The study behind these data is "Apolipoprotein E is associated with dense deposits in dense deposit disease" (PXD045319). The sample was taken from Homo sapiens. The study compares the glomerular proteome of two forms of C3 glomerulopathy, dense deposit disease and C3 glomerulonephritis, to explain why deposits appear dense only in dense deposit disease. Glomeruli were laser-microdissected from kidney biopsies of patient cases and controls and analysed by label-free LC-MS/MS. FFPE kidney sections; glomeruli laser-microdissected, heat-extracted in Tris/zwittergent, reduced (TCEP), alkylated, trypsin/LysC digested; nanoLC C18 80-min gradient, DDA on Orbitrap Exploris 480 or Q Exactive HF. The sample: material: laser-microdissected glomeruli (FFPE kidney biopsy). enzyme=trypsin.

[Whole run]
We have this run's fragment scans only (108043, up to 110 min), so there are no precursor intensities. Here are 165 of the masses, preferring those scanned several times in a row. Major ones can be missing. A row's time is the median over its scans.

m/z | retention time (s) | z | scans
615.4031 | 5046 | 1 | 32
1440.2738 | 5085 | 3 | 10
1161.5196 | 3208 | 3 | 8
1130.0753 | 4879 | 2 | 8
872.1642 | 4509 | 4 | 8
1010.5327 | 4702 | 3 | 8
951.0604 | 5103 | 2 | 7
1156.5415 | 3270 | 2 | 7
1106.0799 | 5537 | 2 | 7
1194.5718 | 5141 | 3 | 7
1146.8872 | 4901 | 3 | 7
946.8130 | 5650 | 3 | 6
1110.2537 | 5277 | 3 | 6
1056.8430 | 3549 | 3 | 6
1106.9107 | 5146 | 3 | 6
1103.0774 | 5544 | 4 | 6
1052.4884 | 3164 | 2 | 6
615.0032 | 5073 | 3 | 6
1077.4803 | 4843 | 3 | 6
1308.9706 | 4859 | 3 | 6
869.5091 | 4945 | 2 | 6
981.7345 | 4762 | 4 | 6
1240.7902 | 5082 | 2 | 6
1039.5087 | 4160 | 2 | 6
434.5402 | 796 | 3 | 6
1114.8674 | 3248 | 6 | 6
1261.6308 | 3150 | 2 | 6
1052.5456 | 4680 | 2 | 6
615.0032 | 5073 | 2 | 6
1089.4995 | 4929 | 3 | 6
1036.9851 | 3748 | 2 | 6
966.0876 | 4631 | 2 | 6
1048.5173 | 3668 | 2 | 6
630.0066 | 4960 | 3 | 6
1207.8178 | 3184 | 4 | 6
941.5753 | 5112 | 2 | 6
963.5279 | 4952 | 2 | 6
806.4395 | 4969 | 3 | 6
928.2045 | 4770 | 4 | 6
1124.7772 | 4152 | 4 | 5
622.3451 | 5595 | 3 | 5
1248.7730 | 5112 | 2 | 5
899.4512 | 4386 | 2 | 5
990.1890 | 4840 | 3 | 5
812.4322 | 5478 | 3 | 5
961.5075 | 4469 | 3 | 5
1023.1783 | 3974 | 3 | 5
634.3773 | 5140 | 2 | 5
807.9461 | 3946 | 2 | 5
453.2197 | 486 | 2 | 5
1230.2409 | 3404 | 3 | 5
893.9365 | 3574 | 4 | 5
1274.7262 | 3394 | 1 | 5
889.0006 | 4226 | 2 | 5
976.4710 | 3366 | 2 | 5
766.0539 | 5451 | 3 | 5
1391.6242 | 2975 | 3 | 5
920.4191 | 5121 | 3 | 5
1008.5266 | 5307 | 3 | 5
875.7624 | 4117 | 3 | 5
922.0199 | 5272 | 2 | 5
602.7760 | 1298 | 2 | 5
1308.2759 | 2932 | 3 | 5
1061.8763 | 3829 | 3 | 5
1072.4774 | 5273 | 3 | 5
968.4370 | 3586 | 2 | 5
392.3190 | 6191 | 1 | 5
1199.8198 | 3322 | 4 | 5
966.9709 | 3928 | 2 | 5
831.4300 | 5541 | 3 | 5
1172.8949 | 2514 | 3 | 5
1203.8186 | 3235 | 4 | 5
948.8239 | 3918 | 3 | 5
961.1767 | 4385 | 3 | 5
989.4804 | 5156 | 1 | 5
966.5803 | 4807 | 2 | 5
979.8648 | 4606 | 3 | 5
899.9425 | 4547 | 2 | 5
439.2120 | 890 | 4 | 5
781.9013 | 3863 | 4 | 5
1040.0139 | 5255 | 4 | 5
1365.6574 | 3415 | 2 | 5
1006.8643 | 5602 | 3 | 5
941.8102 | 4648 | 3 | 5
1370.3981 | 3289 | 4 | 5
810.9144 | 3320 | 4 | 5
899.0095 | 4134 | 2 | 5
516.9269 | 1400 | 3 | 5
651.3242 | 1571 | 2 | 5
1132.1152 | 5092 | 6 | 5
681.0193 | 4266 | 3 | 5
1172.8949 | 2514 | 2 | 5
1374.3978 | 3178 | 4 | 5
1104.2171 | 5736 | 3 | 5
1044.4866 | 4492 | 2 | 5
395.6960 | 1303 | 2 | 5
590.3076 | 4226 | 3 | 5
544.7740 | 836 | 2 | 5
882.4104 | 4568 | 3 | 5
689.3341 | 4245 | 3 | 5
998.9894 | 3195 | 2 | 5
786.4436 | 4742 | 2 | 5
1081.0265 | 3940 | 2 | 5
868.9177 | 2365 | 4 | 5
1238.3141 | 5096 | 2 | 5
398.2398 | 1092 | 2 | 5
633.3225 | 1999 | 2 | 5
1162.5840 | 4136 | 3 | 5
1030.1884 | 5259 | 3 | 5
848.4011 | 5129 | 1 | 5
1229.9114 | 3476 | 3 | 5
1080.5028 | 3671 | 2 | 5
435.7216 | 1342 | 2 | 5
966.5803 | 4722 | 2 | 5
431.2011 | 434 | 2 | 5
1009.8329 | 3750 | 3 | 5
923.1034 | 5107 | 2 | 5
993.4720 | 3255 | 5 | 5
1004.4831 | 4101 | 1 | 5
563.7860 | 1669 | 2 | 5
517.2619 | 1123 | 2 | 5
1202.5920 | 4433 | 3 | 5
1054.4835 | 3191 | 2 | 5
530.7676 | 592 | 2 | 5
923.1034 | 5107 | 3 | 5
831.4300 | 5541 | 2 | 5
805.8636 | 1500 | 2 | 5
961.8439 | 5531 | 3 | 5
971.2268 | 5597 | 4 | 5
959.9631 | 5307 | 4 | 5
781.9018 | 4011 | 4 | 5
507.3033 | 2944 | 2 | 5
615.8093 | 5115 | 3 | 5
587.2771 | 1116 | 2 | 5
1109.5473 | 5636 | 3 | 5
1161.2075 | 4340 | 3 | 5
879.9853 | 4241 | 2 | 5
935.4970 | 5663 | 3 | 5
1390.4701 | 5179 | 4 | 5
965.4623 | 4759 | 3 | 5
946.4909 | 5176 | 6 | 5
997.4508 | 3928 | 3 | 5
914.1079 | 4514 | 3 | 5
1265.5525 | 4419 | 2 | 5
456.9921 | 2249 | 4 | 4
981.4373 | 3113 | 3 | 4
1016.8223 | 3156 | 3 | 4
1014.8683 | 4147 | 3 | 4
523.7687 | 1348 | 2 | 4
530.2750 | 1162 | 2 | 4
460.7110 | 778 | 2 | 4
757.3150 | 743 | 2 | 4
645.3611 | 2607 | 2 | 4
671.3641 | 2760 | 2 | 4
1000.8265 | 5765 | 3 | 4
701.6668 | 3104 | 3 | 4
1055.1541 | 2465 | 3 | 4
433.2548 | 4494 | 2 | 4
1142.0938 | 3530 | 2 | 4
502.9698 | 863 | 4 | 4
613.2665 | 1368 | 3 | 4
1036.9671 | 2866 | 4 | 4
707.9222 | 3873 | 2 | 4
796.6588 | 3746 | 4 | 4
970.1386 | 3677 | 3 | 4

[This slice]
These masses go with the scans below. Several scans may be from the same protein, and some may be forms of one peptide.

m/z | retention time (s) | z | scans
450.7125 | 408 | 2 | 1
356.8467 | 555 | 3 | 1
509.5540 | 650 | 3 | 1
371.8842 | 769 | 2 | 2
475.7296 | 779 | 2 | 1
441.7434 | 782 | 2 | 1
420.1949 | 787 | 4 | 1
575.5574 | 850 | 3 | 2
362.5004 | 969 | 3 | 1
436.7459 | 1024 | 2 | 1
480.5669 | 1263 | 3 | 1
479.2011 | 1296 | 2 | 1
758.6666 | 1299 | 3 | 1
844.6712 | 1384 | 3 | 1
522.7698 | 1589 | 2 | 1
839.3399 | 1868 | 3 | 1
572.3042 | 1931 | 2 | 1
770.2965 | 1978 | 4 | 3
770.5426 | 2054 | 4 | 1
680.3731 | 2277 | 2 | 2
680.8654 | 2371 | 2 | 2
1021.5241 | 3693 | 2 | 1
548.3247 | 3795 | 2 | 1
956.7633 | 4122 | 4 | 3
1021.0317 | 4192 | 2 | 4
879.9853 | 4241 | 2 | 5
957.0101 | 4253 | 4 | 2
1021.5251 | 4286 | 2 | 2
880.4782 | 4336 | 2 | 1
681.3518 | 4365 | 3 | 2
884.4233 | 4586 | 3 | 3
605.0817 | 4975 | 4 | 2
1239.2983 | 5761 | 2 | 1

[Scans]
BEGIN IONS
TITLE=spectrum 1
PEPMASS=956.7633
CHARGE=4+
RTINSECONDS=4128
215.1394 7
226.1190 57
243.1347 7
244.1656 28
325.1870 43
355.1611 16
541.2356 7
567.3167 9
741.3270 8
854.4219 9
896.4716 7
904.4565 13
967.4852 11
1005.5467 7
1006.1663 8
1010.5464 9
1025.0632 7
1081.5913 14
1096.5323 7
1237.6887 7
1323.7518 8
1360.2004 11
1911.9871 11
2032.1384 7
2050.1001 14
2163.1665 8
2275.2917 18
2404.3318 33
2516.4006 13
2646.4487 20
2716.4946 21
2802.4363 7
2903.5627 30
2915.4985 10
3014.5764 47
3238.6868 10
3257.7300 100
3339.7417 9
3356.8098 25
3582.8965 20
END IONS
Peptide call: LEPQVPEQWAELELIVQRPGPVPAHSLC(cam)GHLVPK [very likely]
Source protein: Laminin subunit beta-2 (LAMB2, P55268)
Peak annotations: 244.1656 y2 | 1010.5464 y9 | 1025.0632 y19 2+ | 1081.5913 y20 2+ | 2275.2917 y21 | 2404.3318 y22 | 2646.4487 y24 | 1323.7518 y24 2+ | 2903.5627 y26 | 3257.7300 y29 | 3356.8098 y30 | 243.1347 b2 | 567.3167 b5 | 3014.5764 b27 | 1005.5467 b27 3+ | 3339.7417 y30-NH3 | 904.4565 b8-NH3 | 215.1394 a2 | 226.1190 internal PQ | 325.1870 internal PQV | 355.1611 internal EPQ

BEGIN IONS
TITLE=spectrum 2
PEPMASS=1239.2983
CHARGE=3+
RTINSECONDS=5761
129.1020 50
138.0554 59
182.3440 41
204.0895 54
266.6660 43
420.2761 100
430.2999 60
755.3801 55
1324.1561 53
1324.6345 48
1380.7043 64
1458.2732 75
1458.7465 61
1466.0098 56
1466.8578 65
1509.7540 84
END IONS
Peptide call: not identified

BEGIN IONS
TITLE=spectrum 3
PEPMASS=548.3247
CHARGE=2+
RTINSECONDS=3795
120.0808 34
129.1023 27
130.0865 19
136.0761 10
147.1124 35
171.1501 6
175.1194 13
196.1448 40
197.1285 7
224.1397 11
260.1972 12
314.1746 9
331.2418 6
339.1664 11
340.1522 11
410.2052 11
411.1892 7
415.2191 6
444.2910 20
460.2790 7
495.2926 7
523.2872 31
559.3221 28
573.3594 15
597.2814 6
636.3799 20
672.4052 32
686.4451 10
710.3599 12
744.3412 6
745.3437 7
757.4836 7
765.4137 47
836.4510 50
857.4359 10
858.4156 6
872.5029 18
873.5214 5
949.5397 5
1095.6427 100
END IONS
Peptide call: QLD(-h2o)ALLEALK [long shot]
Source protein: Laminin subunit beta-2 (LAMB2, P55268), if the peptide is right
Peak annotations: 147.1124 y1 | 260.1972 y2 | 460.2790 y4 | 573.3594 y5 | 686.4451 y6 | 757.4836 y7 | 339.1664 b3 | 410.2052 b4 | 523.2872 b5 | 636.3799 b6 | 765.4137 b7 | 836.4510 b8 | 949.5397 b9 | 129.1023 y1-H2O | 130.0865 y1-NH3 | 224.1397 b2-H2O | 495.2926 a5 | 1095.6427 precursor

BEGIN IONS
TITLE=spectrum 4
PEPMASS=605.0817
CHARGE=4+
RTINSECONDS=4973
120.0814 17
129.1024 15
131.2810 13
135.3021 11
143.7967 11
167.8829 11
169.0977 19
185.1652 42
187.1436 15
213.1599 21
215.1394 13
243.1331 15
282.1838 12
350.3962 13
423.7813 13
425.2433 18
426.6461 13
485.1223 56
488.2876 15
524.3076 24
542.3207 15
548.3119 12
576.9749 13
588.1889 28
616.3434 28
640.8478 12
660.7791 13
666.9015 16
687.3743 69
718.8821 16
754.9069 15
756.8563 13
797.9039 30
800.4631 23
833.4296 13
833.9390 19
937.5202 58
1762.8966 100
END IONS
Peptide call: VLELSIPASAEQ(deam)IQHLAGAIAER [toss-up] / VLELSIPASAEQIQ(deam)HLAGAIAER [long shot]
Localization is not certain.
Source protein: Laminin subunit beta-2 (LAMB2, P55268)
Peak annotations (best match): 488.2876 y4 | 616.3434 y6 | 687.3743 y7 | 800.4631 y8 | 937.5202 y9 | 718.8821 y13 2+ | 797.9039 y15 2+ | 833.4296 y16 2+ | 1762.8966 y17 | 213.1599 b2 | 542.3207 b5 | 524.3076 b5-H2O | 185.1652 a2 | 169.0977 internal PA | 215.1394 internal LE-CO | 243.1331 internal LE | 282.1838 internal IPA

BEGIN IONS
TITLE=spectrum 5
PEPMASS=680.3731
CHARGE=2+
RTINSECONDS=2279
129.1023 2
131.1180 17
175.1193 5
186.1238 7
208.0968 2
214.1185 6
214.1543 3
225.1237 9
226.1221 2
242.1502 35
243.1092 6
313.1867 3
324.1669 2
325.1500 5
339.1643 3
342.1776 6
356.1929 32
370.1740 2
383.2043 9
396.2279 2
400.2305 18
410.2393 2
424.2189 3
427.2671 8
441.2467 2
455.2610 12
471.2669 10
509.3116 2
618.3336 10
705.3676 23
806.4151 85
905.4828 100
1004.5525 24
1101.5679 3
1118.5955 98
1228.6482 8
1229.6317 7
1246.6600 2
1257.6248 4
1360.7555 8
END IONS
Peptide call: IQNVVTSFAPQR [near certain]
Source protein: Laminin subunit beta-2 (LAMB2, P55268)
Peak annotations: 175.1193 y1 | 400.2305 y3 | 471.2669 y4 | 618.3336 y5 | 705.3676 y6 | 806.4151 y7 | 905.4828 y8 | 1004.5525 y9 | 1118.5955 y10 | 1246.6600 y11 | 242.1502 b2 | 356.1929 b3 | 455.2610 b4 | 383.2043 y3-NH3 | 1101.5679 y10-NH3 | 1228.6482 y11-H2O | 1229.6317 y11-NH3 | 225.1237 b2-NH3 | 339.1643 b3-NH3 | 214.1543 a2 | 427.2671 a4 | 186.1238 internal NV-CO | 214.1185 internal NV | 243.1092 internal QN | 313.1867 internal NVV | 342.1776 internal QNV | 441.2467 internal QNVV

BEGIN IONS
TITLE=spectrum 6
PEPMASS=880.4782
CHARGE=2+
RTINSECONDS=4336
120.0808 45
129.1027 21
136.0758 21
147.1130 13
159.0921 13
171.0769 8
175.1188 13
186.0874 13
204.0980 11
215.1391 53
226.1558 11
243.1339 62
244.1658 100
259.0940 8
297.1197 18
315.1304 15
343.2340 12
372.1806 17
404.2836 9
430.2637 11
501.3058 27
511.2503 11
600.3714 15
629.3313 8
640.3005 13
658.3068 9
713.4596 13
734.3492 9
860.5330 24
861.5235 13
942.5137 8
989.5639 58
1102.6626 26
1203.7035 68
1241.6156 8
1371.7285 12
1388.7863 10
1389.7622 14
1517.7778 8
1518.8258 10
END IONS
Peptide call: LQ(deam)EGQTLEFLVASVPK [near certain]
Source protein: Laminin subunit beta-2 (LAMB2, P55268)
Peak annotations: 147.1130 y1 | 244.1658 y2 | 343.2340 y3 | 430.2637 y4 | 501.3058 y5 | 600.3714 y6 | 713.4596 y7 | 860.5330 y8 | 989.5639 y9 | 1102.6626 y10 | 1203.7035 y11 | 1388.7863 y13 | 243.1339 b2 | 372.1806 b3 | 658.3068 b6 | 129.1027 y1-H2O | 226.1558 y2-H2O | 1371.7285 y13-NH3 | 640.3005 b6-H2O | 215.1391 a2 | 186.0874 internal GQ | 259.0940 internal Q(deam)E | 297.1197 internal EGQ-H2O | 315.1304 internal EGQ | 120.0808 imm(F)

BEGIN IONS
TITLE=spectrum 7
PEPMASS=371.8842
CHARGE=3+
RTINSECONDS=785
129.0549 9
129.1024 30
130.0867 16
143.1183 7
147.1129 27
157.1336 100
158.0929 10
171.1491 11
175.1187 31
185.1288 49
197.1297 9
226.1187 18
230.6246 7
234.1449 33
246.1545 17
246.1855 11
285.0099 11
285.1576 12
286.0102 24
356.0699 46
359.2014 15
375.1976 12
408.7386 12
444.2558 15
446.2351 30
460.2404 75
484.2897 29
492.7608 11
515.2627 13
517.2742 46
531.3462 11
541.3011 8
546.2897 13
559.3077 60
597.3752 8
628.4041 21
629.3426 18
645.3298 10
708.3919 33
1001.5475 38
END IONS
Peptide call: KAQGVLAAQ(deam)AR [near certain]
Source protein: Laminin subunit beta-2 (LAMB2, P55268)
Peak annotations: 175.1187 y1 | 246.1545 y2 | 375.1976 y3 | 446.2351 y4 | 517.2742 y5 | 484.2897 b5 | 597.3752 b6 | 158.0929 y1-NH3

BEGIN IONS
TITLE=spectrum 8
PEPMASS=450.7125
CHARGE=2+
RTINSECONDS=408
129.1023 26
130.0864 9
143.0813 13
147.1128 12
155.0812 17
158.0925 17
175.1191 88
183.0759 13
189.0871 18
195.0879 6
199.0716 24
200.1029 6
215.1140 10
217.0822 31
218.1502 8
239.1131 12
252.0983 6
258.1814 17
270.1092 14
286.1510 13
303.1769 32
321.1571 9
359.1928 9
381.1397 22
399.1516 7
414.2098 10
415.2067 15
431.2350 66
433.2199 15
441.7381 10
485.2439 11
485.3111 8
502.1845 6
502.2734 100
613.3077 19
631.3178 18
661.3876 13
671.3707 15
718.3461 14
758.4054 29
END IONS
Peptide call: (pyro)-QASEAQQR [near certain]
Source protein: Laminin subunit beta-2 (LAMB2, P55268)
Peak annotations: 175.1191 y1 | 303.1769 y2 | 431.2350 y3 | 502.2734 y4 | 631.3178 y5 | 718.3461 y6 | 183.0759 b2 | 270.1092 b3 | 399.1516 b4 | 158.0925 y1-NH3 | 286.1510 y2-NH3 | 414.2098 y3-NH3 | 485.2439 y4-NH3 | 613.3077 y5-H2O | 252.0983 b3-H2O | 381.1397 b4-H2O | 155.0812 a2 | 189.0871 internal SE-CO | 199.0716 internal SE-H2O | 200.1029 internal AQ | 217.0822 internal SE

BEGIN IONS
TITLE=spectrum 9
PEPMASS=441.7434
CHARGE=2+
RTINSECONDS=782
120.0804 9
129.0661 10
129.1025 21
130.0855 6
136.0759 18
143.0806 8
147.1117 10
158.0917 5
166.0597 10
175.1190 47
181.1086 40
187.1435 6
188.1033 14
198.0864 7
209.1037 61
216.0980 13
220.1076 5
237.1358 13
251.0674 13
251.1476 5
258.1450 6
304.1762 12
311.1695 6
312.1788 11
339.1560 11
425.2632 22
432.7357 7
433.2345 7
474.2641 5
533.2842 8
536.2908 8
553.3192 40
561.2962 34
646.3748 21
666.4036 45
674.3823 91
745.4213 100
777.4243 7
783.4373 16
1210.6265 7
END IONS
Peptide call: HALSGLER [near certain]
Source protein: Laminin subunit beta-2 (LAMB2, P55268)
Peak annotations: 175.1190 y1 | 474.2641 y4 | 561.2962 y5 | 674.3823 y6 | 745.4213 y7 | 209.1037 b2 | 158.0917 y1-NH3 | 304.1762 b3-H2O | 181.1086 a2 | 432.7357 precursor-H2O 2+ | 433.2345 precursor-NH3 2+ | 258.1450 internal LSG

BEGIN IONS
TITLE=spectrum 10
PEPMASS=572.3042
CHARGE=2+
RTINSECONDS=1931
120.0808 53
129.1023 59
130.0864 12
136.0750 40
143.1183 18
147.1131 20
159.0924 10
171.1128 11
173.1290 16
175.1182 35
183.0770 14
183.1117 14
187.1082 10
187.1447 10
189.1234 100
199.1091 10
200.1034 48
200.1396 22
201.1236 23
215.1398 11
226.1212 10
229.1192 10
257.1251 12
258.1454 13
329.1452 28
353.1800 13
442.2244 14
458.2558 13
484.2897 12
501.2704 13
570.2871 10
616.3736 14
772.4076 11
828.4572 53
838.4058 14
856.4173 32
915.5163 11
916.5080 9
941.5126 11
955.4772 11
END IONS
Peptide call: AQELQQTGVLG [near certain]
Source protein: Laminin subunit beta-2 (LAMB2, P55268)
Peak annotations: 189.1234 y2 | 200.1034 b2 | 329.1452 b3 | 442.2244 b4 | 570.2871 b5 | 856.4173 b8 | 955.4772 b9 | 171.1128 y2-H2O | 183.0770 b2-NH3 | 838.4058 b8-H2O | 258.1454 internal TGV

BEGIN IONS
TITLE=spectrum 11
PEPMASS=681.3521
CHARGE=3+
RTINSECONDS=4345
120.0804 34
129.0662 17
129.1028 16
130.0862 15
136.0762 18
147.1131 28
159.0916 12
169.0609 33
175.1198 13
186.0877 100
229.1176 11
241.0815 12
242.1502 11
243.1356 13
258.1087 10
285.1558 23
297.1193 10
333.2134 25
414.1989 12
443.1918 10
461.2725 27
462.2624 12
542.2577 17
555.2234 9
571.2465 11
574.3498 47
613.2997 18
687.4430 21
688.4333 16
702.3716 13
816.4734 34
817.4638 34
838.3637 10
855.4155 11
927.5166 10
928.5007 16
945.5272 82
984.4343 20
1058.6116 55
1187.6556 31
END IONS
Peptide call: GQVEQANQELQ(deam)ELIQSVK [likely]
Source protein: Laminin subunit beta-2 (LAMB2, P55268), if the peptide is right
Peak annotations: 147.1131 y1 | 333.2134 y3 | 461.2725 y4 | 687.4430 y6 | 945.5272 y8 | 1058.6116 y9 | 1187.6556 y10 | 186.0877 b2 | 285.1558 b3 | 414.1989 b4 | 542.2577 b5 | 613.2997 b6 | 984.4343 b9 | 129.1028 y1-H2O | 130.0862 y1-NH3 | 927.5166 y8-H2O | 928.5007 y8-NH3 | 169.0609 b2-NH3 | 838.3637 b8-NH3 | 229.1176 internal VE | 242.1502 internal IQ | 243.1356 internal EL | 258.1087 internal EQ | 443.1918 internal EQAN

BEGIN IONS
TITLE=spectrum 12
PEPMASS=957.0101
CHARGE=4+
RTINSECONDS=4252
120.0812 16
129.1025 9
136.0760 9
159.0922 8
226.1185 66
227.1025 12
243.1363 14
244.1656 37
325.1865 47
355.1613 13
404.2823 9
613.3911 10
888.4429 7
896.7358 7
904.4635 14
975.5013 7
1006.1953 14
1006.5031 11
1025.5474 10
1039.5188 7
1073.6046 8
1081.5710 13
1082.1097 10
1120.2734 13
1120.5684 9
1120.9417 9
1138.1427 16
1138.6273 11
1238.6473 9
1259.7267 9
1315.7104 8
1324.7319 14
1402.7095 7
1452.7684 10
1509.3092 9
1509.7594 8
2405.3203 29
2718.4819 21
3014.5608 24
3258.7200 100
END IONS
Against scan 1, this peptide measures about 0.99 Da heavier. Shared peaks include scan 1's b2 and y2. Shifted by that mass, divided by the ion's charge: that scan's y19 2+ to 1025.5474, y22 to 2405.3203, y29 to 3258.7200.
Peptide call: LEPQVPEQWAELELIVQ(deam)RPGPVPAHSLC(cam)GHLVPK [likely]
Source protein: Laminin subunit beta-2 (LAMB2, P55268), if the peptide is right
Peak annotations: 244.1656 y2 | 1315.7104 y12 | 1025.5474 y19 2+ | 1082.1097 y20 2+ | 1138.6273 y21 2+ | 2405.3203 y22 | 1259.7267 y23 2+ | 2718.4819 y25 | 1452.7684 y26 2+ | 3258.7200 y29 | 243.1363 b2 | 129.1025 y1-H2O | 3014.5608 y27-H2O | 1402.7095 b12-H2O | 1120.5684 b19-NH3 2+ | 226.1185 internal PQ | 227.1025 internal EP | 325.1865 internal PQV | 355.1613 internal EPQ | 159.0922 imm(W)

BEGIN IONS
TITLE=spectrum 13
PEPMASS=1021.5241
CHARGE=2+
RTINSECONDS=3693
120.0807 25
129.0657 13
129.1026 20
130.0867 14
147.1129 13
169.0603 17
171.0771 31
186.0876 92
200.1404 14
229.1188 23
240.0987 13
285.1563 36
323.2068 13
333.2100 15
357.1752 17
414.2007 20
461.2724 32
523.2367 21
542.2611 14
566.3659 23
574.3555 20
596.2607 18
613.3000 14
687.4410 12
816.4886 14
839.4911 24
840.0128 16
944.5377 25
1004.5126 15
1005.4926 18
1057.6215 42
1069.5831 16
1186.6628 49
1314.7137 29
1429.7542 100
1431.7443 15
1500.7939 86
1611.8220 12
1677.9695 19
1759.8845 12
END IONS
Peptide call: GQVEQAN(deam)QELQELIQSVK [very likely] / GQVEQANQ(deam)ELQELIQSVK [long shot]
Localization is not certain.
Source protein: Laminin subunit beta-2 (LAMB2, P55268)
Peak annotations (best match): 147.1129 y1 | 333.2100 y3 | 461.2724 y4 | 574.3555 y5 | 687.4410 y6 | 816.4886 y7 | 944.5377 y8 | 1057.6215 y9 | 1186.6628 y10 | 1314.7137 y11 | 1429.7542 y12 | 1500.7939 y13 | 186.0876 b2 | 285.1563 b3 | 414.2007 b4 | 542.2611 b5 | 613.3000 b6 | 129.1026 y1-H2O | 130.0867 y1-NH3 | 1611.8220 y14-NH3 | 169.0603 b2-NH3 | 596.2607 b6-NH3 | 229.1188 internal VE | 357.1752 internal QVE

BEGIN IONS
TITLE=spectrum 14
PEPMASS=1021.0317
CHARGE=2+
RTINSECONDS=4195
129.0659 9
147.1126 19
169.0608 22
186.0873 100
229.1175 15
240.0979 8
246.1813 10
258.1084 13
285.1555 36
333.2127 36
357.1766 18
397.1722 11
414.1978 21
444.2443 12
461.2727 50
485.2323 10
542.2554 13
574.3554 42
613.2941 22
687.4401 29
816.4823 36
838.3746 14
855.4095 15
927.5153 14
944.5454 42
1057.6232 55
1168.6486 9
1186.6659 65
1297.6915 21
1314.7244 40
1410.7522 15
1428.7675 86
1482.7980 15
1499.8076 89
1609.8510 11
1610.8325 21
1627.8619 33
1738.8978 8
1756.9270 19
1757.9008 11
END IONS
Relative to scan 13, this peptide measures about 0.98 Da lighter. Shared peaks include scan 13's y4, y5, y6, y7, y8, y9, y10 and y11. Shifted by that mass: scan 13's y12 to 1428.7675, y13 to 1499.8076.
Peptide call: GQVEQANQELQELIQSVK [near certain]
Source protein: Laminin subunit beta-2 (LAMB2, P55268)
Peak annotations: 147.1126 y1 | 246.1813 y2 | 333.2127 y3 | 461.2727 y4 | 574.3554 y5 | 687.4401 y6 | 816.4823 y7 | 944.5454 y8 | 1057.6232 y9 | 1186.6659 y10 | 1314.7244 y11 | 1428.7675 y12 | 1499.8076 y13 | 1627.8619 y14 | 186.0873 b2 | 285.1555 b3 | 414.1978 b4 | 542.2554 b5 | 613.2941 b6 | 444.2443 y4-NH3 | 927.5153 y8-NH3 | 1168.6486 y10-H2O | 1297.6915 y11-NH3 | 1410.7522 y12-H2O | 1609.8510 y14-H2O | 1610.8325 y14-NH3 | 1738.8978 y15-H2O | 169.0608 b2-NH3 | 397.1722 b4-NH3 | 838.3746 b8-NH3 | 229.1175 internal VE | 240.0979 internal EQ-H2O | 258.1084 internal EQ | 357.1766 internal QVE | 485.2323 internal QVEQ

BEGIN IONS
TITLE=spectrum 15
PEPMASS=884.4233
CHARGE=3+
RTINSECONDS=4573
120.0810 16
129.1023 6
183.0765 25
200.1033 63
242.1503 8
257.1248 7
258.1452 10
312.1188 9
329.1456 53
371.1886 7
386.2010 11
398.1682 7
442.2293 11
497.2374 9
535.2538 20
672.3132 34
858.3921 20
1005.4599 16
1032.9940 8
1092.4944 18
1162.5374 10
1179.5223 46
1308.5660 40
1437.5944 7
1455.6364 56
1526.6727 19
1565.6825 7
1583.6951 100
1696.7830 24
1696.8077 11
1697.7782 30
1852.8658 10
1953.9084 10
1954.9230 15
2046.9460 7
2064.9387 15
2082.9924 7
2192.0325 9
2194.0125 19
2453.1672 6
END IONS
Relative to scan 10, the neutral mass is about 1507.65 Da heavier. The peaks in common include that scan's b2, b3 and b4. Moved by the same mass: scan 10's y2 to 1696.7830 (y14 here).
Peptide call: AQELQQTGVLGAFESSFWHMQEK [near certain]
Source protein: Laminin subunit beta-2 (LAMB2, P55268)
Peak annotations: 535.2538 y4 | 672.3132 y5 | 858.3921 y6 | 1005.4599 y7 | 1092.4944 y8 | 1179.5223 y9 | 1308.5660 y10 | 1455.6364 y11 | 1526.6727 y12 | 1583.6951 y13 | 1696.7830 y14 | 1852.8658 y16 | 1953.9084 y17 | 200.1033 b2 | 329.1456 b3 | 442.2293 b4 | 129.1023 y1-H2O | 258.1452 y2-H2O | 386.2010 y3-H2O | 1565.6825 y13-H2O | 2064.9387 y18-NH3 | 2192.0325 y19-H2O | 183.0765 b2-NH3 | 312.1188 b3-NH3 | 242.1503 internal LQ | 257.1248 internal QQ | 120.0810 imm(F) | 1697.7782 y14 M+1 | 1954.9230 y17 M+1

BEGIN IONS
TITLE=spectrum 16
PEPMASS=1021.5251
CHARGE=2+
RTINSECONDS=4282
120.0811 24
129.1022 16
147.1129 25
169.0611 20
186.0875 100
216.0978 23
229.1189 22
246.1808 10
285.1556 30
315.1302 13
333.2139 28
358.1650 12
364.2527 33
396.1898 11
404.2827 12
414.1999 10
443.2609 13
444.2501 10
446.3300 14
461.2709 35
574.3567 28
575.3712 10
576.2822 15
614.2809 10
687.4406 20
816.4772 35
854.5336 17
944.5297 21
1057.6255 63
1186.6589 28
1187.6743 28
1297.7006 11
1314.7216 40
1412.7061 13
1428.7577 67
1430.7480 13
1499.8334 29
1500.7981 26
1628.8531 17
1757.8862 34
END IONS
The same precursor as scan 13, but 10 min later. A modification may sit on another residue here, which would move the fragments between the two sites. Recurring here: that scan's y4, y5, y6, y7, y8, y9, y10 and y11.
Peptide call: GQVEQ(deam)ANQELQELIQSVK [likely] / GQVEQAN(deam)QELQELIQSVK [long shot]
Localization is not certain.
Source protein: Laminin subunit beta-2 (LAMB2, P55268), if the peptide is right
Peak annotations (best match): 147.1129 y1 | 246.1808 y2 | 333.2139 y3 | 461.2709 y4 | 574.3567 y5 | 687.4406 y6 | 816.4772 y7 | 944.5297 y8 | 1057.6255 y9 | 1186.6589 y10 | 1314.7216 y11 | 1428.7577 y12 | 1628.8531 y14 | 1757.8862 y15 | 186.0875 b2 | 285.1556 b3 | 414.1999 b4 | 614.2809 b6 | 129.1022 y1-H2O | 443.2609 y4-H2O | 444.2501 y4-NH3 | 1297.7006 y11-NH3 | 169.0611 b2-NH3 | 396.1898 b4-H2O | 216.0978 internal QS | 229.1189 internal VE | 315.1302 internal Q(deam)AN

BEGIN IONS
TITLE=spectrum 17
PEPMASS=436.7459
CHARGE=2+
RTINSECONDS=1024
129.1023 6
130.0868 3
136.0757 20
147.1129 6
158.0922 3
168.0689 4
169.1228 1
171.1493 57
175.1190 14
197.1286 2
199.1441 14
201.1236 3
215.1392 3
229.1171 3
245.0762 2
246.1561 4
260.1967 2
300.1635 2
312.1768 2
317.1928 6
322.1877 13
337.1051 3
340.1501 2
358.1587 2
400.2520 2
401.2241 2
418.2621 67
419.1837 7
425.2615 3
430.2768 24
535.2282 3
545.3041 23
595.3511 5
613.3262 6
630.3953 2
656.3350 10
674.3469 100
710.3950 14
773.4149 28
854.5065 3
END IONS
Peptide call: VVQ(deam)DLAAR [near certain]
Source protein: Laminin subunit beta-2 (LAMB2, P55268)
Peak annotations: 175.1190 y1 | 246.1561 y2 | 317.1928 y3 | 430.2768 y4 | 545.3041 y5 | 674.3469 y6 | 773.4149 y7 | 199.1441 b2 | 158.0922 y1-NH3 | 300.1635 y3-NH3 | 656.3350 y6-H2O | 171.1493 a2 | 201.1236 internal VQ(deam)-CO | 229.1171 internal VQ(deam) | 245.0762 internal Q(deam)D | 358.1587 internal Q(deam)DL

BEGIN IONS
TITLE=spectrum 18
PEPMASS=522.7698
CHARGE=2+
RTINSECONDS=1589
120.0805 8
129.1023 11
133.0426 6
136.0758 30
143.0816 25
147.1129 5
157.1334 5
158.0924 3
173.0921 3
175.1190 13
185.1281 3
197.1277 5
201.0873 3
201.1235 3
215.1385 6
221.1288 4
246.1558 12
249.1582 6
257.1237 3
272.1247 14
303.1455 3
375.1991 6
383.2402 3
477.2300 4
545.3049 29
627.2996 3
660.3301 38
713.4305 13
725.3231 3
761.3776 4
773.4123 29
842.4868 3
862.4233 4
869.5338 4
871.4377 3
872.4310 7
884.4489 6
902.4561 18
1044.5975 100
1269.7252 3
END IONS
Peptide call: AAQ(deam)LDGLEAR [near certain]
Source protein: Laminin subunit beta-2 (LAMB2, P55268)
Peak annotations: 175.1190 y1 | 246.1558 y2 | 375.1991 y3 | 545.3049 y5 | 660.3301 y6 | 773.4123 y7 | 902.4561 y8 | 143.0816 b2 | 272.1247 b3 | 158.0924 y1-NH3 | 884.4489 y8-H2O | 173.0921 internal AQ(deam)-CO | 201.0873 internal AQ(deam)

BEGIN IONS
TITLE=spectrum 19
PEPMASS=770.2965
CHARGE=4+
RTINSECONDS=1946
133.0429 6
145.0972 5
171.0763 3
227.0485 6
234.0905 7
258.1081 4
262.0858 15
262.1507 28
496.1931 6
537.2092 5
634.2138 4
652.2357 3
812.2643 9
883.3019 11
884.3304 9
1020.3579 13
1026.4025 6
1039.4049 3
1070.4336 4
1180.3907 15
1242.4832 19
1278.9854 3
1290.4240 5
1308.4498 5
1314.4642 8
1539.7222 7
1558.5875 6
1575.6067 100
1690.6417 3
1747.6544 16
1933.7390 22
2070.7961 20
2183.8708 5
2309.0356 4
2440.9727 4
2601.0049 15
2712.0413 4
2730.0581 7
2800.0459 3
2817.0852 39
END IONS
Peptide call: TC(cam)SEC(cam)QELHWGDPGLQC(cam)HAC(cam)DC(cam)DSR [near certain]
Source protein: Laminin subunit beta-2 (LAMB2, P55268)
Peak annotations: 262.1507 y2 | 537.2092 y4 | 652.2357 y5 | 812.2643 y6 | 883.3019 y7 | 1020.3579 y8 | 1180.3907 y9 | 1308.4498 y10 | 1575.6067 y13 | 1690.6417 y14 | 1747.6544 y15 | 1933.7390 y16 | 2070.7961 y17 | 2183.8708 y18 | 2440.9727 y20 | 2601.0049 y21 | 2730.0581 y22 | 2817.0852 y23 | 262.0858 b2 | 1558.5875 y13-NH3 | 2712.0413 y22-H2O | 234.0905 a2 | 258.1081 internal QE | 496.1931 internal HWGD | 133.0429 imm(C(cam))

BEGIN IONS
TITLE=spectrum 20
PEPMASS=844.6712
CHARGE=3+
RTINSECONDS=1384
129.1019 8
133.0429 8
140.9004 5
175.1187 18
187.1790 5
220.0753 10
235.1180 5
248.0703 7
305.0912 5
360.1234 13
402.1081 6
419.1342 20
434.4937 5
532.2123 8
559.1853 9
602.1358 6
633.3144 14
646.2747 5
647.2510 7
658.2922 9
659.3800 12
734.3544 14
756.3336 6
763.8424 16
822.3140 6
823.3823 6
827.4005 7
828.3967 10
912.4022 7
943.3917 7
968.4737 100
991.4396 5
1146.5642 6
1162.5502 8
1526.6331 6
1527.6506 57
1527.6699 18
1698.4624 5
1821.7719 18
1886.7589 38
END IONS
Peptide call: C(cam)SGNIDPM(ox)DPDAC(cam)DPHTGQC(cam)LR [toss-up] / C(cam)SGNIDP(ox)MDPDAC(cam)DPHTGQC(cam)LR [long shot]
Localization is not certain.
Source protein: Laminin subunit beta-2 (LAMB2, P55268)
Peak annotations (best match): 175.1187 y1 | 633.3144 y5 | 734.3544 y6 | 968.4737 y8 | 1526.6331 y13 | 763.8424 y13 2+ | 943.3917 y16 2+ | 248.0703 b2 | 305.0912 b3 | 419.1342 b4 | 532.2123 b5 | 647.2510 b6 | 1821.7719 y16-CH4SO | 402.1081 b4-NH3 | 133.0429 a1 | 220.0753 a2 | 235.1180 internal PH | 360.1234 internal DPM(ox) | 559.1853 internal PDAC(cam)D

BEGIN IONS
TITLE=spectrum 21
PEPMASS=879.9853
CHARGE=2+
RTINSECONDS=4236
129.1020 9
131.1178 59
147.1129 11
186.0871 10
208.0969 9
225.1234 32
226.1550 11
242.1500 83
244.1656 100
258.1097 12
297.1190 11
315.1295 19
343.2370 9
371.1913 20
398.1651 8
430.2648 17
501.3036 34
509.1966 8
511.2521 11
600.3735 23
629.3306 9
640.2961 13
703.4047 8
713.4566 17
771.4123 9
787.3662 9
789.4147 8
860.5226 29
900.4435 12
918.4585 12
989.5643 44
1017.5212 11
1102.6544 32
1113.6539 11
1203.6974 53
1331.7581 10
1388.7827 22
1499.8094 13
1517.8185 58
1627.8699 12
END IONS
Relative to scan 6, this peptide measures about 0.99 Da lighter. The peaks in common include scan 6's y5, y6, y7, y8, y9, y10, y11 and y13. Moved by the same mass: that scan's b2 to 242.1500, b3 to 371.1913.
Peptide call: LQEGQTLEFLVASVPK [near certain]
Source protein: Laminin subunit beta-2 (LAMB2, P55268)
Peak annotations: 147.1129 y1 | 244.1656 y2 | 343.2370 y3 | 430.2648 y4 | 501.3036 y5 | 600.3735 y6 | 713.4566 y7 | 860.5226 y8 | 989.5643 y9 | 1102.6544 y10 | 1203.6974 y11 | 1331.7581 y12 | 1388.7827 y13 | 1517.8185 y14 | 242.1500 b2 | 371.1913 b3 | 129.1020 y1-H2O | 226.1550 y2-H2O | 1499.8094 y14-H2O | 1627.8699 y15-H2O | 225.1234 b2-NH3 | 640.2961 b6-NH3 | 186.0871 internal GQ | 258.1097 internal QE | 297.1190 internal QEG-H2O | 315.1295 internal QEG

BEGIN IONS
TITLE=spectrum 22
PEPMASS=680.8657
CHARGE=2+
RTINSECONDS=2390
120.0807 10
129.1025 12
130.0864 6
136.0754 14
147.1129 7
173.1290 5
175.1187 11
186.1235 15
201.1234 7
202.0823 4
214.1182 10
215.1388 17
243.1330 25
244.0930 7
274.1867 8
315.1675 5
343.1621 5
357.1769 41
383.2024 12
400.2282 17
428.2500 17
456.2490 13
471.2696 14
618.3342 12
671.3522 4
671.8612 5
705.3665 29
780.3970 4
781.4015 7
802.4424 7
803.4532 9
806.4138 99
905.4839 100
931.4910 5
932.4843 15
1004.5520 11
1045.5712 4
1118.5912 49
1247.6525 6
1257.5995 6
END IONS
Relative to scan 5, the neutral mass is about 0.99 Da heavier. The peaks in common include that scan's y3, y4, y5, y6, y7, y8, y9 and y10. Moved by the same mass: that scan's b2 to 243.1330, b3 to 357.1769, b4 to 456.2490.
Peptide call: IQ(deam)NVVTSFAPQR [near certain]
Source protein: Laminin subunit beta-2 (LAMB2, P55268)
Peak annotations: 175.1187 y1 | 400.2282 y3 | 471.2696 y4 | 618.3342 y5 | 705.3665 y6 | 806.4138 y7 | 905.4839 y8 | 1004.5520 y9 | 1118.5912 y10 | 243.1330 b2 | 357.1769 b3 | 456.2490 b4 | 383.2024 y3-NH3 | 215.1388 a2 | 428.2500 a4 | 671.8612 precursor-H2O 2+ | 173.1290 internal VT-CO | 186.1235 internal NV-CO | 201.1234 internal VT | 214.1182 internal NV | 244.0930 internal Q(deam)N | 343.1621 internal Q(deam)NV | 120.0807 imm(F)

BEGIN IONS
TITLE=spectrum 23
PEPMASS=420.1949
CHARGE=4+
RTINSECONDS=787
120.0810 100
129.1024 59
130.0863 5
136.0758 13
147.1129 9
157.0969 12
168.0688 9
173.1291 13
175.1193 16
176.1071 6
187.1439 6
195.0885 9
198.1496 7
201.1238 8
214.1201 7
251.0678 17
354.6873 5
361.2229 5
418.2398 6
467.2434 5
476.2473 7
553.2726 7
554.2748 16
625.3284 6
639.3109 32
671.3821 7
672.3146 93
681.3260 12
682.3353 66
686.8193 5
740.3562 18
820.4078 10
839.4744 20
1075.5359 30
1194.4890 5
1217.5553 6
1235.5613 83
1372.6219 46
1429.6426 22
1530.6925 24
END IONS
Peptide call: FTGHC(cam)SC(cam)R(cit)PGVSGVR [likely]
Source protein: Laminin subunit beta-2 (LAMB2, P55268), if the peptide is right
Peak annotations: 175.1193 y1 | 418.2398 y4 | 671.3821 y7 | 1075.5359 y10 | 1235.5613 y11 | 1372.6219 y12 | 686.8193 y12 2+ | 1429.6426 y13 | 1530.6925 y14 | 1217.5553 y11-H2O | 129.1024 internal GV-CO | 157.0969 internal GV | 195.0885 internal GH | 120.0810 imm(F)

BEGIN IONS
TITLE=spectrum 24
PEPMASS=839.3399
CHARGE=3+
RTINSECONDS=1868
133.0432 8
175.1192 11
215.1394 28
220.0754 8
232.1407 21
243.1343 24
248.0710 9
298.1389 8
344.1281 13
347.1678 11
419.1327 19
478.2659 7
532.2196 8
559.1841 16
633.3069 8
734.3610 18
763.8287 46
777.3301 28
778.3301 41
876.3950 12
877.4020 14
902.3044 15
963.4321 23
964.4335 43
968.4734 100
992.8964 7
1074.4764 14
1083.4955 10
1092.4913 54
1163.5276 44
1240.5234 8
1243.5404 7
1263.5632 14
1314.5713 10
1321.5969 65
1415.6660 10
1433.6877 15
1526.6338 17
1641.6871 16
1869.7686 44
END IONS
Peptide call: C(cam)SGNIDPMDPDAC(cam)DPHTGQC(cam)LR [near certain]
Source protein: Laminin subunit beta-2 (LAMB2, P55268)
Peak annotations: 175.1192 y1 | 633.3069 y5 | 734.3610 y6 | 968.4734 y8 | 1083.4955 y9 | 1243.5404 y10 | 1314.5713 y11 | 1526.6338 y13 | 763.8287 y13 2+ | 1641.6871 y14 | 1869.7686 y16 | 992.8964 y17 2+ | 248.0710 b2 | 419.1327 b4 | 532.2196 b5 | 133.0432 a1 | 220.0754 a2 | 344.1281 internal DPM | 559.1841 internal PDAC(cam)D

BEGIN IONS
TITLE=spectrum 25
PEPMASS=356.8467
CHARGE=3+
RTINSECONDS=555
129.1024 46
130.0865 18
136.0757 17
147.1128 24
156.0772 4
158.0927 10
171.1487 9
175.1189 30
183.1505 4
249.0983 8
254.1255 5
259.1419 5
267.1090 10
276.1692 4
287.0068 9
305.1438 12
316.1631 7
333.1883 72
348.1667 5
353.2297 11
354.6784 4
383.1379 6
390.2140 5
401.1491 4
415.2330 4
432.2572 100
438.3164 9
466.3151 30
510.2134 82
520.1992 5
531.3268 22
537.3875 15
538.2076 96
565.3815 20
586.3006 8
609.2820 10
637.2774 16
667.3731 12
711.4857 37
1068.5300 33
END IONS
Peptide call: C(pyrocam)KEHVVGTR [likely]
Source protein: Laminin subunit beta-2 (LAMB2, P55268), if the peptide is right
Peak annotations: 175.1189 y1 | 276.1692 y2 | 333.1883 y3 | 432.2572 y4 | 531.3268 y5 | 401.1491 b3 | 538.2076 b4 | 637.2774 b5 | 158.0927 y1-NH3 | 259.1419 y2-NH3 | 316.1631 y3-NH3 | 415.2330 y4-NH3 | 390.2140 y7-H2O 2+ | 383.1379 b3-H2O | 520.1992 b4-H2O | 510.2134 a4 | 609.2820 a5 | 1068.5300 precursor | 249.0983 internal EH-H2O | 267.1090 internal EH

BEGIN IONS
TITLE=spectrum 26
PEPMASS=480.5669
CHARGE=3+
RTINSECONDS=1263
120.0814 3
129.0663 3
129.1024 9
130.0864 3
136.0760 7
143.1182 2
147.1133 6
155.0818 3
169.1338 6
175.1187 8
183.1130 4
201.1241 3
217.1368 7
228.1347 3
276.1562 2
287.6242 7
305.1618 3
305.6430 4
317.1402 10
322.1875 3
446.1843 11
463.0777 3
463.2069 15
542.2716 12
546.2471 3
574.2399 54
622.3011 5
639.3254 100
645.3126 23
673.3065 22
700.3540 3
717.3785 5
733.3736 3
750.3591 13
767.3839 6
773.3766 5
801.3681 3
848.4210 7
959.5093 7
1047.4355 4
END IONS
Peptide call: RC(cam)EQVQPGYFR [near certain]
Source protein: Laminin subunit beta-2 (LAMB2, P55268)
Peak annotations: 175.1187 y1 | 322.1875 y2 | 542.2716 y4 | 639.3254 y5 | 767.3839 y6 | 317.1402 b2 | 446.1843 b3 | 574.2399 b4 | 287.6242 b4 2+ | 673.3065 b5 | 801.3681 b6 | 305.1618 y2-NH3 | 622.3011 y5-NH3 | 750.3591 y6-NH3 | 546.2471 a4 | 645.3126 a5 | 773.3766 a6 | 155.0818 internal PG | 228.1347 internal QV | 120.0814 imm(F) | 136.0760 imm(Y)

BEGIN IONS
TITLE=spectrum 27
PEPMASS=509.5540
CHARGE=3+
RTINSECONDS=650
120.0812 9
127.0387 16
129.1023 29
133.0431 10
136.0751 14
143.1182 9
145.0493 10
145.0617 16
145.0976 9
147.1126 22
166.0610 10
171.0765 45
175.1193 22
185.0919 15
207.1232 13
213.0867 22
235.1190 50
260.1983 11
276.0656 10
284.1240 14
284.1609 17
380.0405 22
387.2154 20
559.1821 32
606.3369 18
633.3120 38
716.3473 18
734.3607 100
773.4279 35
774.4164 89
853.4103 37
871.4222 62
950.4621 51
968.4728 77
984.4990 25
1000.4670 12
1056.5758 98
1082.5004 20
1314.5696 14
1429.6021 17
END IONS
Relative to scan 24, this peptide measures about 989.36 Da lighter. Recurring here: scan 24's y1, y5, y6, y8 and y11.
Peptide call: PDAC(cam)DPHTGQC(cam)LR [near certain]
Source protein: Laminin subunit beta-2 (LAMB2, P55268)
Peak annotations: 175.1193 y1 | 633.3120 y5 | 734.3607 y6 | 871.4222 y7 | 968.4728 y8 | 1314.5696 y11 | 1429.6021 y12 | 213.0867 b2 | 284.1240 b3 | 559.1821 b5 | 716.3473 y6-H2O | 853.4103 y7-H2O | 950.4621 y8-H2O | 185.0919 a2 | 207.1232 internal PH-CO | 235.1190 internal PH | 276.0656 internal C(cam)D | 133.0431 imm(C(cam))

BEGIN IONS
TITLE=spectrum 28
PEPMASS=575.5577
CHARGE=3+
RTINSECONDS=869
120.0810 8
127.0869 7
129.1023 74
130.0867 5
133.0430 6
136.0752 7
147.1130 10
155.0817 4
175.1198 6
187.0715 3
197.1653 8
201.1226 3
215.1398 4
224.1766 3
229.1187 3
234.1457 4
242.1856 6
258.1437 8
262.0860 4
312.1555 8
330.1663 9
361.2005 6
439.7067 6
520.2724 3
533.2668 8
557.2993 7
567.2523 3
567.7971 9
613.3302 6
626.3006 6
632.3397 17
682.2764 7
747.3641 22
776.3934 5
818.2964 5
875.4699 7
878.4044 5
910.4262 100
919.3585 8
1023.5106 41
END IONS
Peptide call: GPTC(cam)NEFTGQ(deam)C(cam)HC(cam)R [toss-up]
Source protein: Laminin subunit beta-2 (LAMB2, P55268), if the peptide is right
Peak annotations: 175.1198 y1 | 818.2964 y6 | 919.3585 y7 | 155.0817 b2 | 127.0869 a2 | 120.0810 imm(F) | 133.0430 imm(C(cam))

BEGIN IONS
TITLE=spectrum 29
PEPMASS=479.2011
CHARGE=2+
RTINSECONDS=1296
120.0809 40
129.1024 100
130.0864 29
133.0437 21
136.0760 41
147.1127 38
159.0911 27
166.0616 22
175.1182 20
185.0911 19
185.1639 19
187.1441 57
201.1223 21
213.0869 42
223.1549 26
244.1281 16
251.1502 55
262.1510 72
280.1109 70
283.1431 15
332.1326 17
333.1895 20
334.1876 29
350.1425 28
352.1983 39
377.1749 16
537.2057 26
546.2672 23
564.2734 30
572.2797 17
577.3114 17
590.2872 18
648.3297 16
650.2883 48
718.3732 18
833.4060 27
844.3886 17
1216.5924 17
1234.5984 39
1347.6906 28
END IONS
Peptide call: C(cam)FLC(cam)DSR [very likely] / C(cam)FIC(cam)DSR [long shot]
Mass alone cannot separate the I and L versions.
Source protein: Laminin subunit beta-2 (LAMB2, P55268) (or a close relative)
Peak annotations (best match): 175.1182 y1 | 262.1510 y2 | 377.1749 y3 | 537.2057 y4 | 650.2883 y5 | 133.0437 a1 | 280.1109 a2 | 120.0809 imm(F)
Further peaks fit a co-eluting peptide: TLHPDLGTDKDKEQWK/4 at m/z 478.50, with 147.1127 y1 | 333.1895 y2 | 352.1983 b3 | 564.2734 b5 | 590.2872 y4 | 833.4060 y6 | 1234.5984 y10 | 1347.6906 y11

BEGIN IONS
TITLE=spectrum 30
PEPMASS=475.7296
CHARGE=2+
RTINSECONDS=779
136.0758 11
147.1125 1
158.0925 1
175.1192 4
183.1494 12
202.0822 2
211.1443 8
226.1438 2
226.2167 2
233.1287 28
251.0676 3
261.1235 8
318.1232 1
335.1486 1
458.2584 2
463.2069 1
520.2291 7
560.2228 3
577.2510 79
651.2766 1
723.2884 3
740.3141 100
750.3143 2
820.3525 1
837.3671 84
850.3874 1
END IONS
Peptide call: LPYGGQC(cam)R [near certain]
Source protein: Laminin subunit beta-2 (LAMB2, P55268)
Peak annotations: 175.1192 y1 | 335.1486 y2 | 463.2069 y3 | 520.2291 y4 | 577.2510 y5 | 740.3141 y6 | 837.3671 y7 | 211.1443 b2 | 158.0925 y1-NH3 | 318.1232 y2-NH3 | 560.2228 y5-NH3 | 723.2884 y6-NH3 | 183.1494 a2 | 233.1287 internal PY-CO | 261.1235 internal PY | 136.0758 imm(Y)

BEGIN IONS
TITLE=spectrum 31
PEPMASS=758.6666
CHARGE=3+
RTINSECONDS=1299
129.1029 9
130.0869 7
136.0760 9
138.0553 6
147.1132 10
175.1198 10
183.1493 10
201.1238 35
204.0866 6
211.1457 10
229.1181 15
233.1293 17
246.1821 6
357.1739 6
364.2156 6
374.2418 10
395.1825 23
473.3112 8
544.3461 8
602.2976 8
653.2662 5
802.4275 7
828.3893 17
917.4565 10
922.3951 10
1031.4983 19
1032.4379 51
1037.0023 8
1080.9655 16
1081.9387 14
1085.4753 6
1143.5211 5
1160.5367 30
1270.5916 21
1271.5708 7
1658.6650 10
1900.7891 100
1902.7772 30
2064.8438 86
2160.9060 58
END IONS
Against scan 30, the neutral mass is about 1323.53 Da heavier. Shared peaks include scan 30's b2 and y1. Shifted by that mass: scan 30's y2 to 1658.6650 (y14 here), y5 to 1900.7891 (y17 here), y7 to 2160.9060 (y19 here).
Peptide call: LPYGGQC(cam)RPC(cam)PC(cam)PEGPGSQ(deam)R [likely]
Source protein: Laminin subunit beta-2 (LAMB2, P55268), if the peptide is right
Peak annotations: 175.1198 y1 | 602.2976 y6 | 828.3893 y8 | 1085.4753 y10 | 1658.6650 y14 | 922.3951 y16 2+ | 1900.7891 y17 | 1032.4379 y18 2+ | 2160.9060 y19 | 1080.9655 y19 2+ | 211.1457 b2 | 183.1493 a2 | 136.0760 imm(Y)

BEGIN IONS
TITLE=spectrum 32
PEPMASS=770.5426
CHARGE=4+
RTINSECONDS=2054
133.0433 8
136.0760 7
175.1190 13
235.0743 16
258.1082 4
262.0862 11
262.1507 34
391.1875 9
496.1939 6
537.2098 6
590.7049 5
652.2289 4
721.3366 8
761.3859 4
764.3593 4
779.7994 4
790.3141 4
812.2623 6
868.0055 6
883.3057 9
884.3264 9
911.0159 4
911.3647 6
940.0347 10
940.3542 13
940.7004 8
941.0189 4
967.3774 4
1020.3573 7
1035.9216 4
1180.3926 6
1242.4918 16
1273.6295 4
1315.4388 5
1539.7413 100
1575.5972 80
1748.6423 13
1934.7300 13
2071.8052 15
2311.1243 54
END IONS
Against scan 19, this peptide measures about 0.98 Da heavier. The peaks in common include that scan's y2, y4, y5, y6, y7, y8, y9 and y13.
Peptide call: TC(cam)SEC(cam)Q(deam)ELHWGDPGLQC(cam)HAC(cam)DC(cam)DSR [likely] / TC(cam)SEC(cam)QELHWGDPGLQ(deam)C(cam)HAC(cam)DC(cam)DSR [long shot]
Localization is not certain.
Source protein: Laminin subunit beta-2 (LAMB2, P55268)
Peak annotations (best match): 175.1190 y1 | 262.1507 y2 | 537.2098 y4 | 652.2289 y5 | 812.2623 y6 | 883.3057 y7 | 1020.3573 y8 | 1180.3926 y9 | 590.7049 y9 2+ | 1575.5972 y13 | 967.3774 y16 2+ | 1035.9216 y17 2+ | 868.0055 y21 3+ | 911.0159 y22 3+ | 940.0347 y23 3+ | 262.0862 b2 | 779.7994 y13-NH3 2+ | 496.1939 internal HWGD | 133.0433 imm(C(cam))

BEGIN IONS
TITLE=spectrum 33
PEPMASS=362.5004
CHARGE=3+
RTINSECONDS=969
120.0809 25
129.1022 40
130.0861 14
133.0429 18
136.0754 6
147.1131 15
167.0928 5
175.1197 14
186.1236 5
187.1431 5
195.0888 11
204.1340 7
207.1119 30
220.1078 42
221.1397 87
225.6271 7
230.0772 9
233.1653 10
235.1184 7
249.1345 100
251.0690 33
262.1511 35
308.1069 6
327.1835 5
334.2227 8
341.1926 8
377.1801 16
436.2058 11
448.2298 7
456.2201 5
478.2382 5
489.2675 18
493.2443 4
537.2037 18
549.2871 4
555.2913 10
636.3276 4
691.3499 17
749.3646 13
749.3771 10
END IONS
Compared with scan 29, the neutral mass is about 128.09 Da heavier. Shared peaks include scan 29's y1, y2, y3 and y4.
Peptide call: KC(cam)FLC(cam)DSR [very likely] / KC(cam)FIC(cam)DSR [long shot]
Mass alone cannot separate the I and L versions.
Source protein: Laminin subunit beta-2 (LAMB2, P55268) (or a close relative)
Peak annotations (best match): 175.1197 y1 | 262.1511 y2 | 377.1801 y3 | 537.2037 y4 | 436.2058 b3 | 549.2871 b4 | 120.0809 imm(F) | 133.0429 imm(C(cam))

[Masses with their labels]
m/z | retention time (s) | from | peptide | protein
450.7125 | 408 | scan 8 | (pyro)-QASEAQQR | LAMB2
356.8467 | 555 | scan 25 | C(pyrocam)KEHVVGTR (uncertain) | LAMB2, if the peptide is right
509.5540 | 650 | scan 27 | PDAC(cam)DPHTGQC(cam)LR | LAMB2
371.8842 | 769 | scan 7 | KAQGVLAAQ(deam)AR | LAMB2
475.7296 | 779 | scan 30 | LPYGGQC(cam)R | LAMB2
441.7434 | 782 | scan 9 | HALSGLER | LAMB2
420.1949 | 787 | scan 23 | FTGHC(cam)SC(cam)R(cit)PGVSGVR (uncertain) | LAMB2, if the peptide is right
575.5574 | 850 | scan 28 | GPTC(cam)NEFTGQ(deam)C(cam)HC(cam)R (only a guess) | LAMB2, if the peptide is right
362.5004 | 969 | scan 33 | KC(cam)FLC(cam)DSR | LAMB2 (or a close relative)
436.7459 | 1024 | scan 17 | VVQ(deam)DLAAR | LAMB2
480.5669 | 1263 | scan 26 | RC(cam)EQVQPGYFR | LAMB2
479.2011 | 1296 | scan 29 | C(cam)FLC(cam)DSR | LAMB2 (or a close relative)
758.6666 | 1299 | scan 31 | LPYGGQC(cam)RPC(cam)PC(cam)PEGPGSQ(deam)R (uncertain) | LAMB2, if the peptide is right
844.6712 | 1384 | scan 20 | C(cam)SGNIDPM(ox)DPDAC(cam)DPHTGQC(cam)LR (site uncertain) | LAMB2
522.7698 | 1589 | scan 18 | AAQ(deam)LDGLEAR | LAMB2
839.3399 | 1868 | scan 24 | C(cam)SGNIDPMDPDAC(cam)DPHTGQC(cam)LR | LAMB2
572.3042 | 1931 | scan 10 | AQELQQTGVLG | LAMB2
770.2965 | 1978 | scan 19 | TC(cam)SEC(cam)QELHWGDPGLQC(cam)HAC(cam)DC(cam)DSR | LAMB2
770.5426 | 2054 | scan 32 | TC(cam)SEC(cam)Q(deam)ELHWGDPGLQC(cam)HAC(cam)DC(cam)DSR (site uncertain) | LAMB2
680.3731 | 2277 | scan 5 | IQNVVTSFAPQR | LAMB2
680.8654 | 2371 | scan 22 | IQ(deam)NVVTSFAPQR | LAMB2
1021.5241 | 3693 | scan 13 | GQVEQAN(deam)QELQELIQSVK (site uncertain) | LAMB2
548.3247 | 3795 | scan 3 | QLD(-h2o)ALLEALK (only a guess) | LAMB2, if the peptide is right
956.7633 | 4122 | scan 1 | LEPQVPEQWAELELIVQRPGPVPAHSLC(cam)GHLVPK | LAMB2
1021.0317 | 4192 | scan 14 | GQVEQANQELQELIQSVK | LAMB2
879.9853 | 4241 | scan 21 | LQEGQTLEFLVASVPK | LAMB2
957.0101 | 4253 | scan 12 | LEPQVPEQWAELELIVQ(deam)RPGPVPAHSLC(cam)GHLVPK (uncertain) | LAMB2, if the peptide is right
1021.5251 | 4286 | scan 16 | GQVEQ(deam)ANQELQELIQSVK (uncertain) | LAMB2, if the peptide is right
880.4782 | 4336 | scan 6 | LQ(deam)EGQTLEFLVASVPK | LAMB2
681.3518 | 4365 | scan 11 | GQVEQANQELQ(deam)ELIQSVK (uncertain) | LAMB2, if the peptide is right
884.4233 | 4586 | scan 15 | AQELQQTGVLGAFESSFWHMQEK | LAMB2
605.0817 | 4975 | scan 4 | VLELSIPASAEQ(deam)IQHLAGAIAER (site uncertain) | LAMB2
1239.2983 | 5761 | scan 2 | not assigned | -

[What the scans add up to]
- Scans 1, 4, 5, 6, 7, 8, 9, 10, 13, 14, 15, 17, 18, 19, 20, 21, 22, 24, 26, 27, 29, 30, 32 and 33: 19 peptides of Laminin subunit beta-2 (LAMB2, P55268). These scans cover residues 87-94, 108-119, 551-561, 602-617, 627-660, 918-925, 988-1009, 1124-1148, 1200-1207, 1215-1237, 1295-1302, 1483-1490, 1503-1520, 1540-1562, 1720-1730 and 1770-1779 of its 1798 residues. 2 of the peptides could also come from a close relative. Scans 3, 11, 12, 16, 23, 25, 28 and 31 may belong here too.